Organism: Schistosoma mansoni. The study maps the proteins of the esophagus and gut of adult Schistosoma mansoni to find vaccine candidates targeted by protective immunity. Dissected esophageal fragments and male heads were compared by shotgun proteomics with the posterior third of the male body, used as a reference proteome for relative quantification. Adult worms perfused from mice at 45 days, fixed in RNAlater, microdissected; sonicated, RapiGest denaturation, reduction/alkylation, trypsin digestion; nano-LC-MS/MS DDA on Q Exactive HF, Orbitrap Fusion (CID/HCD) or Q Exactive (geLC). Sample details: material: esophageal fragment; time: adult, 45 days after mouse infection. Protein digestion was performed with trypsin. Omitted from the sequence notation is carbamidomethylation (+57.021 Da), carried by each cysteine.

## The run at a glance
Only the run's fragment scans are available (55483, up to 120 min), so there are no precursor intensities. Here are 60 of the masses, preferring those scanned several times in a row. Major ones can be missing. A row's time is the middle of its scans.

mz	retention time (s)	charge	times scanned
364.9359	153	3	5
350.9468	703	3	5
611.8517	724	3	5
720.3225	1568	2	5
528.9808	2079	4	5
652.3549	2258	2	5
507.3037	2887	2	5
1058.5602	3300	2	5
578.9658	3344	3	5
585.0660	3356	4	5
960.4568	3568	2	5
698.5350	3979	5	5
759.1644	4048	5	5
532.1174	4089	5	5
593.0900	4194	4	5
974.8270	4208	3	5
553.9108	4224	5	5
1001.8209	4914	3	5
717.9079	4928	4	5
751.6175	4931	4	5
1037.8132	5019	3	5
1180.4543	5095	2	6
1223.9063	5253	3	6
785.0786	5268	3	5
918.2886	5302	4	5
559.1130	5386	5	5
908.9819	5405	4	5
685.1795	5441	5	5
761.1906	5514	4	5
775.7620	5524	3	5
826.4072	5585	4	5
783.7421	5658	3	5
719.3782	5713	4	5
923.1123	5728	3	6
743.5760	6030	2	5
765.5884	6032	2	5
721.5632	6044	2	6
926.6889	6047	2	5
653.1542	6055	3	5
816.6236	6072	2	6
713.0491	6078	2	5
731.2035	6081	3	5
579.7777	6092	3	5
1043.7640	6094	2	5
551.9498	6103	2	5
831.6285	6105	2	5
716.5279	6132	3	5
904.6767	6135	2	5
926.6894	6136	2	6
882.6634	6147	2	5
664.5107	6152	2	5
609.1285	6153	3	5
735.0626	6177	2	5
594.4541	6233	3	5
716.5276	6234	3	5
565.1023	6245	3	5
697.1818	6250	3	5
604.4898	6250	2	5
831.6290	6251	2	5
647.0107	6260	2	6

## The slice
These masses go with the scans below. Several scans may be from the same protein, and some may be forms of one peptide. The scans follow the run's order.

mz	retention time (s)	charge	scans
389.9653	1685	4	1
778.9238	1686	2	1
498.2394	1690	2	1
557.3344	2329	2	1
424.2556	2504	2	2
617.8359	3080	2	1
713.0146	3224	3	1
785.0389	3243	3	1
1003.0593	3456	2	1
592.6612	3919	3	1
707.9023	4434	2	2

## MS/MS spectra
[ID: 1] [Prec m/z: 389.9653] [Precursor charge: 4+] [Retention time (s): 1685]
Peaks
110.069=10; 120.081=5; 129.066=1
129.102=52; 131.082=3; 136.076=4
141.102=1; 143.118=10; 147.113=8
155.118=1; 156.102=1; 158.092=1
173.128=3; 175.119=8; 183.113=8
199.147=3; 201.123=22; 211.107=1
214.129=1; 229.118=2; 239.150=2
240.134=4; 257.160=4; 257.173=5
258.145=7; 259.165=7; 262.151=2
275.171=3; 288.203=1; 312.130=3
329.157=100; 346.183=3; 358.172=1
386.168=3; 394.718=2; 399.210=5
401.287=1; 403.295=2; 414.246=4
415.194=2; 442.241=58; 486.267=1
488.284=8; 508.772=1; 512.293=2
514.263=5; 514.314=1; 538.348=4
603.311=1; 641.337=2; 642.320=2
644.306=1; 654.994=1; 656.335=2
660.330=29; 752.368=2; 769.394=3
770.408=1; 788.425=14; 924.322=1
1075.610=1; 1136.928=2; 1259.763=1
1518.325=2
Potential peptides: {"RGDIVDIKGDGGVQK": 0.99}
Annotation:
129.102 y1-H2O+
147.113 y1+
201.123 int(DI-CO)
214.129 b2+
229.118 int(DI)
257.160 y2-H2O+
258.145 y2-NH3+
262.151 b5-H2O++
275.171 y2+
312.130 b3-NH3+
329.157 b3+
358.172 int(KGDG)
394.718 y8++
414.246 a4+
442.241 b4+
488.284 y5+
508.772 y10++
603.311 y6+
642.320 y7-H2O+
656.335 b6+
660.330 y7+
770.408 y8-H2O+
788.425 y8+

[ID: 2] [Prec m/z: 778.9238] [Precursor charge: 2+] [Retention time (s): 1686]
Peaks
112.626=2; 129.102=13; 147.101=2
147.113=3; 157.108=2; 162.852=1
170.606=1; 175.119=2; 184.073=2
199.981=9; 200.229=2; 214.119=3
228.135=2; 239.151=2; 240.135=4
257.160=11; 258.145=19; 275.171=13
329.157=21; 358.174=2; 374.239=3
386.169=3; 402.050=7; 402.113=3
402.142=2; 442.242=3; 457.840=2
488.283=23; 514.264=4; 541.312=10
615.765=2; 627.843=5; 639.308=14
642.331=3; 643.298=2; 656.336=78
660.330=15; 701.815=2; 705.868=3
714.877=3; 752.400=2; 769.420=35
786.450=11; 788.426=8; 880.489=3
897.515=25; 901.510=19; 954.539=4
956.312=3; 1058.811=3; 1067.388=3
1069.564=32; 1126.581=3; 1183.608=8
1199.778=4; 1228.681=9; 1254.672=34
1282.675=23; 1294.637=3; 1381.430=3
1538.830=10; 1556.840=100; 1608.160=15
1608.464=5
The same neutral mass as scan 1, at another charge and at about the same time. The peaks in common include scan 1's b3+, b4+, b6+, y1+, y2+, y5+, y7+ and y8+.
Potential peptides: {"RGDIVDIKGDGGVQK": 0.99}
Annotation:
129.102 y1-H2O+
147.113 y1+
214.119 int(GGV)
228.135 int(VQ)
257.160 y2-H2O+
258.145 y2-NH3+
275.171 y2+
329.157 b3+
358.174 int(KGDG)
374.239 y3+
442.242 b4+
488.283 y5+
541.312 b5+
639.308 b6-NH3+
643.298 y7-NH3+
656.336 b6+
660.330 y7+
705.868 b14++
752.400 b7-NH3+
769.420 b7+
788.426 y8+
880.489 b8-NH3+
897.515 b8+
901.510 y9+
954.539 b9+
1069.564 b10+
1126.581 b11+
1183.608 b12+
1228.681 y12+
1254.672 a13+
1282.675 b13+
1556.840 precursor+

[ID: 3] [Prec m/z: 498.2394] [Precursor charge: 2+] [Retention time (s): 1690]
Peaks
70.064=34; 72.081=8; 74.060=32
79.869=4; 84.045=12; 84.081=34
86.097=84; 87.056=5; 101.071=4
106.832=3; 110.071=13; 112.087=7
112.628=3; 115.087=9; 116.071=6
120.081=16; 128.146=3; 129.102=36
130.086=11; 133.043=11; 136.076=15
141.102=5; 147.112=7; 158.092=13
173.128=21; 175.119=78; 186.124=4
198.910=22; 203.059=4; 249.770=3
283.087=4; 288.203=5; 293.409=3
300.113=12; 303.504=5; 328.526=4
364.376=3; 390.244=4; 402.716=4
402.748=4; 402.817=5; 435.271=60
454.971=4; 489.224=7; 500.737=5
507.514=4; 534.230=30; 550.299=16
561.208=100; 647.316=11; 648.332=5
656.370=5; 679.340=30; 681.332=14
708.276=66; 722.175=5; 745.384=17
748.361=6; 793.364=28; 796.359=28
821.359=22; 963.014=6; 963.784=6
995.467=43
Potential peptides: {"CREDFLR": 0.99}
Annotation:
84.045 imm(E-H2O)
86.097 imm(L/I)
112.087 imm(R-NH3)
120.081 imm(F)
133.043 a1+
158.092 y1-NH3+
175.119 y1+
288.203 y2+
300.113 b2-NH3+
435.271 y3+
550.299 y4+
561.208 b4+
679.340 y5+
708.276 b5+
793.364 a6+
821.359 b6+
995.467 precursor+
Likely interfering peptide: RFDDLTPEESKR, charge 3, m/z 498.25; its peaks: y3+ 390.244, b4+ 534.230, b5+ 647.316, y5+ 648.332, y6+ 745.384, b6+ 748.361

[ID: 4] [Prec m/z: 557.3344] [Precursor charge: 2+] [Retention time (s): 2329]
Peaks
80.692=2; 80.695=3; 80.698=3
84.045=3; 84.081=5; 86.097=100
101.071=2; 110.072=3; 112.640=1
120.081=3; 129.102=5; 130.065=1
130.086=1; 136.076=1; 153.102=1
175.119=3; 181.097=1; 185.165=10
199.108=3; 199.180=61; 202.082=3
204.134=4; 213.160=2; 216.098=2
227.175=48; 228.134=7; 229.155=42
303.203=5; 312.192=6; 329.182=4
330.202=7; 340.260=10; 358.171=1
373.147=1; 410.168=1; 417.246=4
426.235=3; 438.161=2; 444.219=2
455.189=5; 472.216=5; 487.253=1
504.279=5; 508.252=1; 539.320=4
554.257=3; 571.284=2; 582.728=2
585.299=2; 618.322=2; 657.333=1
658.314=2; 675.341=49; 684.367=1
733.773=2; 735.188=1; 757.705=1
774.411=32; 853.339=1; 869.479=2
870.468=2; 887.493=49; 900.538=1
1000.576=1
Potential peptides: {"IILVGNSNVGK": 0.99}
Annotation:
84.081 imm(K-NH3)
86.097 imm(L/I)
129.102 y1-H2O+
130.086 y1-NH3+
185.165 int(LV-CO)
199.180 a2+
202.082 int(NS)
204.134 y2+
213.160 int(LV)
227.175 b2+
303.203 y3+
340.260 b3+
358.171 int(VGNS)
373.147 int(GNSN)
417.246 y4+
487.253 y5-NH3+
504.279 y5+
618.322 y6+
657.333 y7-H2O+
658.314 y7-NH3+
675.341 y7+
774.411 y8+
869.479 y9-H2O+
870.468 y9-NH3+
887.493 y9+
1000.576 y10+

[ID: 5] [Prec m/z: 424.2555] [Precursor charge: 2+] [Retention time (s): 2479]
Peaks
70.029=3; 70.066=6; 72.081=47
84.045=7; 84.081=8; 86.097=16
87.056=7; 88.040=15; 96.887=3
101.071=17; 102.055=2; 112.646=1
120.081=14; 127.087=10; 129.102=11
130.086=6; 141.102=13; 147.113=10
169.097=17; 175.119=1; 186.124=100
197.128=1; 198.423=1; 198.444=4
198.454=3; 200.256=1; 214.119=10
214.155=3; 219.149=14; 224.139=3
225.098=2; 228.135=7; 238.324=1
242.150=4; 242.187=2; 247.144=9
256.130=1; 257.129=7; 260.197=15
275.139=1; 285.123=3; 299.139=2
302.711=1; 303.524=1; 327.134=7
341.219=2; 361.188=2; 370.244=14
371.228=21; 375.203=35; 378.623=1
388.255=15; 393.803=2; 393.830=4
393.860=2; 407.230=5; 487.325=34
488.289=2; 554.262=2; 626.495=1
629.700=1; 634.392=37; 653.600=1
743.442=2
Potential peptides: {"NVFVQLK": 0.99}
Annotation:
72.081 imm(V)
84.045 imm(Q-NH3)
84.081 imm(K-NH3)
86.097 imm(L/I)
87.056 a1+
101.071 imm(Q)
120.081 imm(F)
129.102 y1-H2O+
130.086 y1-NH3+
147.113 y1+
186.124 a2+
214.119 b2+
214.155 int(QL-CO)
219.149 int(VF-CO)
228.135 int(VQ)
242.150 int(QL)
242.187 y2-H2O+
247.144 int(VF)
260.197 y2+
341.219 int(VQL)
361.188 b3+
370.244 y3-H2O+
371.228 y3-NH3+
375.203 int(FVQ)
388.255 y3+
487.325 y4+
488.289 int(FVQL)
634.392 y5+

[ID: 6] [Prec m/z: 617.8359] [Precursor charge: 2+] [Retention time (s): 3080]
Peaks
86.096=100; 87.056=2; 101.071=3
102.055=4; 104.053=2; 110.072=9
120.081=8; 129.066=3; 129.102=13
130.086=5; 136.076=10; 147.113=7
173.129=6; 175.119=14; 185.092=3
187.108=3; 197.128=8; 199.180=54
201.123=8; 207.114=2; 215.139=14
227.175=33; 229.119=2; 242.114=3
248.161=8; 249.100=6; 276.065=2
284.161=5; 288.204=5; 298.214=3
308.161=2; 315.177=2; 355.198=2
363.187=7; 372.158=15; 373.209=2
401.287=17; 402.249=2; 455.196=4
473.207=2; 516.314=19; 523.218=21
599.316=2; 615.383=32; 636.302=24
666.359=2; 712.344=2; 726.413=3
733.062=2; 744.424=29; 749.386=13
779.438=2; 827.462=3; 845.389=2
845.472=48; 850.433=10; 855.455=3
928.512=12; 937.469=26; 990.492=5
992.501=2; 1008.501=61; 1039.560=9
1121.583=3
Potential peptides: {"LLASTLLCDTK": 0.90}
Annotation:
86.096 imm(L/I)
129.102 y1-H2O+
130.086 y1-NH3+
147.113 y1+
197.128 int(TL-H2O)
199.180 a2+
215.139 int(TL)
227.175 b2+
248.161 y2+
276.065 int(CD)
298.214 b3+
363.187 y3+
373.209 int(LAST)
523.218 y4+
636.302 y5+
749.386 y6+
850.433 y7+
937.469 y8+
990.492 y9-H2O+
1008.501 y9+
1121.583 y10+
Likely interfering peptide: ELM(ox)TEVDLLR, charge 2, m/z 617.82; its peaks: y1+ 175.119, y2+ 288.204, y3+ 401.287, y4+ 516.314, y5+ 615.383, y6+ 744.424, y7+ 845.472

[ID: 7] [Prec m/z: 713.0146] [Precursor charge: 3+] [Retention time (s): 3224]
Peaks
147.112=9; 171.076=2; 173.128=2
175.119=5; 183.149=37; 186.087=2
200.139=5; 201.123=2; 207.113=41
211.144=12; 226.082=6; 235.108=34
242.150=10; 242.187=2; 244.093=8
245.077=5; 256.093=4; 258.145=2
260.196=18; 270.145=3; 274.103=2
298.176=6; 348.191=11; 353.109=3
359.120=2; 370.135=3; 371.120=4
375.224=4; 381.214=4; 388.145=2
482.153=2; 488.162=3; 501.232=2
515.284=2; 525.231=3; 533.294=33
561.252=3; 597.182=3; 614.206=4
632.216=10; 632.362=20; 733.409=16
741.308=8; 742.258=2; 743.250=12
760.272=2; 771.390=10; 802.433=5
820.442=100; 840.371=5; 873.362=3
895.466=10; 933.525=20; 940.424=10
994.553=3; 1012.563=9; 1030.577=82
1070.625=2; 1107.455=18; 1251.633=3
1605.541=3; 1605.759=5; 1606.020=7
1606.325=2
Potential peptides: {"SFIQGSDENEPISTVGTDLK": 0.99}
Annotation:
147.112 y1+
173.128 int(IS-CO)
183.149 int(PI-CO)
186.087 int(QG)
201.123 int(IS)
207.113 a2+
211.144 int(PI)
226.082 int(EN-H2O)
235.108 b2+
242.150 int(IQ)
242.187 y2-H2O+
244.093 int(EN)
245.077 int(DE)
256.093 int(GTD-H2O)
258.145 y5-H2O++
260.196 y2+
274.103 int(GTD)
298.176 int(PIS)
348.191 b3+
359.120 int(DEN)
375.224 y3+
388.145 int(QGSD)
488.162 int(DENE)
515.284 y5-H2O+
533.294 y5+
632.362 y6+
733.409 y7+
802.433 y8-H2O+
820.442 y8+
933.525 y9+
1012.563 y10-H2O+
1030.577 y10+
1107.455 b10+

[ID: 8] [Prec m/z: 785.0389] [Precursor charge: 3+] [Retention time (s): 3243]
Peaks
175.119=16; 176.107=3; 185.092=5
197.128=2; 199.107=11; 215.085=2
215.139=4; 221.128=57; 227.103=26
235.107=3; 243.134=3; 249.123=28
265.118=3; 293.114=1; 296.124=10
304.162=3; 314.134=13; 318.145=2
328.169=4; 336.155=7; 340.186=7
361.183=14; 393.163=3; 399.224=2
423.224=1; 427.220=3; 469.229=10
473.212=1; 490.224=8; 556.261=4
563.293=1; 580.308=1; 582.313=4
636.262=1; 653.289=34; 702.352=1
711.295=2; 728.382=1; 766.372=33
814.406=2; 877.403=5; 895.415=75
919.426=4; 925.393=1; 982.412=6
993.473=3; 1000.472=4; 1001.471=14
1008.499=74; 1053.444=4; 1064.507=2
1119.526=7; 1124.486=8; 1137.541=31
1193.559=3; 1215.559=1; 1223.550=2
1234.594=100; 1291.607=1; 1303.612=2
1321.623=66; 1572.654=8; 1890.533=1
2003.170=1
Potential peptides: {"LRQDYENIQEAYQNLANDR": 0.90}
Annotation:
175.119 y1+
702.352 y6+
919.426 b7+
993.473 y8+
1064.507 y9+
1193.559 y10+
1303.612 y11-H2O+
1321.623 y11+

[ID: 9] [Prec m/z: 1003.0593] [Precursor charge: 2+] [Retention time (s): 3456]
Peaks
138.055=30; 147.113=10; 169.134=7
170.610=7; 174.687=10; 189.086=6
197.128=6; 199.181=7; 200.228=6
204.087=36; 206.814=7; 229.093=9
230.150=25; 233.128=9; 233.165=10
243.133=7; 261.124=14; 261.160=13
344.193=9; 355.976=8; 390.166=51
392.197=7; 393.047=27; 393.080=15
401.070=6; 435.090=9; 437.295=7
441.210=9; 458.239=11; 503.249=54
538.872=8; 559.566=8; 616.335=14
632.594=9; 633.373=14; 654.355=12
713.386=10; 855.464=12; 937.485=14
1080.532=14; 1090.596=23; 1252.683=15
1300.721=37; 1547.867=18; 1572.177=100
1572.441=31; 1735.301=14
Potential peptides: {"TKNNPVVTVHPLPYELIA": 0.90}
Annotation:
230.150 b2+
344.193 b3+
390.166 int(PYE)
441.210 b4-NH3+
458.239 b4+
503.249 int(LPYE)
616.335 int(PYELI)
633.373 int(PVVTVH)
654.355 b6+
713.386 int(PLPYEL)
1090.596 b10+
1252.683 y11+
1300.721 b12+
1547.867 y14+

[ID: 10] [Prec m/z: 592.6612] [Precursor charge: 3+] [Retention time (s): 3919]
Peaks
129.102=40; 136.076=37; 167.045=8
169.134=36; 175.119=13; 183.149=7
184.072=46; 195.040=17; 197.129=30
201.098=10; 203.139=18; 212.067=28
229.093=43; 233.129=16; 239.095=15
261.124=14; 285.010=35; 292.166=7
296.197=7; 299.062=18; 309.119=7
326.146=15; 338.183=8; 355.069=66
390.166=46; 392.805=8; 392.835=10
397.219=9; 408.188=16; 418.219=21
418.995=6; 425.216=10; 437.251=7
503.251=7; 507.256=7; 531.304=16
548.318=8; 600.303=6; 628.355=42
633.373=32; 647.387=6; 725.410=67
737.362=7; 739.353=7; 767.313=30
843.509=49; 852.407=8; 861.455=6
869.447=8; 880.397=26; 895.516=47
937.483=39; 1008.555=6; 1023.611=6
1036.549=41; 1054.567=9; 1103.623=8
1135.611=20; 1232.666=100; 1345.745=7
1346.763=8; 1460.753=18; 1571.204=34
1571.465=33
Compared with scan 9, this peptide measures about 229.14 Da lighter. Moved by the same mass: scan 9's b4+ to 229.093 (b2+ here), b6+ to 425.216 (b4+ here), b10+ to 861.455 (b8+ here).
Potential peptides: {"NNPVVTVHPLPYELIA": 0.90}
Annotation:
136.076 imm(Y)
201.098 a2+
203.139 y2+
212.067 b2-NH3+
229.093 b2+
309.119 b3-NH3+
326.146 b3+
397.219 a4+
408.188 b4-NH3+
425.216 b4+
507.256 b5-NH3+
861.455 b8+
1054.567 b10-NH3+
1460.753 b13+
Likely interfering peptide: M(ox)YRNEGLVGFYKGLPPLWGR, charge 4, m/z 593.06; its peaks: y1+ 175.119, y3+ 418.219, y4+ 531.304, y5+ 628.355, y6+ 725.410, b6+ 767.313, b7+ 880.397, y8+ 895.516, y9+ 1023.611

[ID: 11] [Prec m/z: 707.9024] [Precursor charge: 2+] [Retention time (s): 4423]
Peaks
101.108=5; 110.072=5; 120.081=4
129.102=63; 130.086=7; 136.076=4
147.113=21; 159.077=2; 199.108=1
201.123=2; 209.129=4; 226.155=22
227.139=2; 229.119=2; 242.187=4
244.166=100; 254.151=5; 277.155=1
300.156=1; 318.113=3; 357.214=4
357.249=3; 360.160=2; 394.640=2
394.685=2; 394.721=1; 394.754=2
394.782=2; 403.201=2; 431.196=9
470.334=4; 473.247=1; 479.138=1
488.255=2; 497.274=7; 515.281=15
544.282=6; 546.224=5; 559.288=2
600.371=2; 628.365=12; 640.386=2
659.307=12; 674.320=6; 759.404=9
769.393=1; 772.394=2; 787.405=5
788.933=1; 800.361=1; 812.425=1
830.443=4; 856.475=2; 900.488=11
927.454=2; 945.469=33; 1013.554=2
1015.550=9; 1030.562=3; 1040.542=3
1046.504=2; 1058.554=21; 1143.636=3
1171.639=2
Potential peptides: {"KDDKSSQIGVLPK": 0.90}
Annotation:
101.108 a1+
129.102 y1-H2O+
130.086 y1-NH3+
147.113 y1+
226.155 y2-H2O+
227.139 y2-NH3+
244.166 y2+
357.249 y3+
1040.542 b10-H2O+
1058.554 b10+
1143.636 a11+
1171.639 b11+

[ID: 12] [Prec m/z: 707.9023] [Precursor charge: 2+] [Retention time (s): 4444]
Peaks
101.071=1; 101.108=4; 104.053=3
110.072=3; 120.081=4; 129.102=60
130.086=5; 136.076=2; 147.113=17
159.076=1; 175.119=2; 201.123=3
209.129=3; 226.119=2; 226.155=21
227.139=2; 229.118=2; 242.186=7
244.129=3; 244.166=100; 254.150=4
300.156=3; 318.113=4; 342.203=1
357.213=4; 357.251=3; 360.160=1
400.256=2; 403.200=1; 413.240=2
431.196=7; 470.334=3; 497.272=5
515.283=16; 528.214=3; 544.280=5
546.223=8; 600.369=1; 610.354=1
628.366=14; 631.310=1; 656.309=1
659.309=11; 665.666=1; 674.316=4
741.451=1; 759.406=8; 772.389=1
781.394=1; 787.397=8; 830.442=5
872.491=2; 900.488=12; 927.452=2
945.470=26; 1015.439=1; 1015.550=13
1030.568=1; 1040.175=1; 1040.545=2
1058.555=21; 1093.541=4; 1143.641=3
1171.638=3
Same precursor as scan 11 and at about the same time. The peaks in common include scan 11's b10+, b11+, y1+, y2+ and y3+.
Potential peptides: {"KDDKSSQIGVLPK": 0.90}
Annotation:
101.071 imm(Q)
101.108 a1+
129.102 y1-H2O+
130.086 y1-NH3+
147.113 y1+
226.119 b2-H2O+
226.155 y2-H2O+
227.139 y2-NH3+
244.129 b2+
244.166 y2+
357.251 y3+
1040.545 b10-H2O+
1058.555 b10+
1143.641 a11+
1171.638 b11+

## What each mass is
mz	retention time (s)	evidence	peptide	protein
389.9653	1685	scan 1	RGDIVDIKGDGGVQK	Large ribosomal subunit protein eL21 (G4VEA9)
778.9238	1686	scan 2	RGDIVDIKGDGGVQK	Large ribosomal subunit protein eL21 (G4VEA9)
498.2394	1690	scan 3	CREDFLR	Large ribosomal subunit protein eL21 (G4VEA9)
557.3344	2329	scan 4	IILVGNSNVGK	Rab, putative (A0A3Q0KSM1)
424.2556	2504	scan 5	NVFVQLK	Large ribosomal subunit protein eL21 (G4VEA9)
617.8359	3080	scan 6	LLASTLLCDTK	FHA domain-containing protein (A0A5K4F6Q6)
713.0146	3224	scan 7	SFIQGSDENEPISTVGTDLK	Rab, putative (A0A3Q0KSM1)
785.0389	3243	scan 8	LRQDYENIQEAYQNLANDR	FHA domain-containing protein (A0A5K4F6Q6)
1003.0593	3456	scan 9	TKNNPVVTVHPLPYELIA	Large ribosomal subunit protein eL21 (G4VEA9)
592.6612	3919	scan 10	NNPVVTVHPLPYELIA	Large ribosomal subunit protein eL21 (G4VEA9)
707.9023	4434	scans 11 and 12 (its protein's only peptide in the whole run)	KDDKSSQIGVLPK	DNA polymerase (A0A5K4F2D0) (rests on one peptide)

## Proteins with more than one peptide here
- Scans 1, 2, 3, 5, 9 and 10: 5 peptides of Large ribosomal subunit protein eL21 (G4VEA9). These scans cover residues 36-50, 101-107, 123-129 and 143-160 of its 160 residues.
- Scans 4 and 7: 2 peptides of Rab, putative (A0A3Q0KSM1). These scans cover residues 23-33 and 39-58 of its 212 residues.
- Scans 6 and 8: 2 peptides of FHA domain-containing protein (A0A5K4F6Q6). These scans cover residues 289-307 and 726-736 of its 804 residues.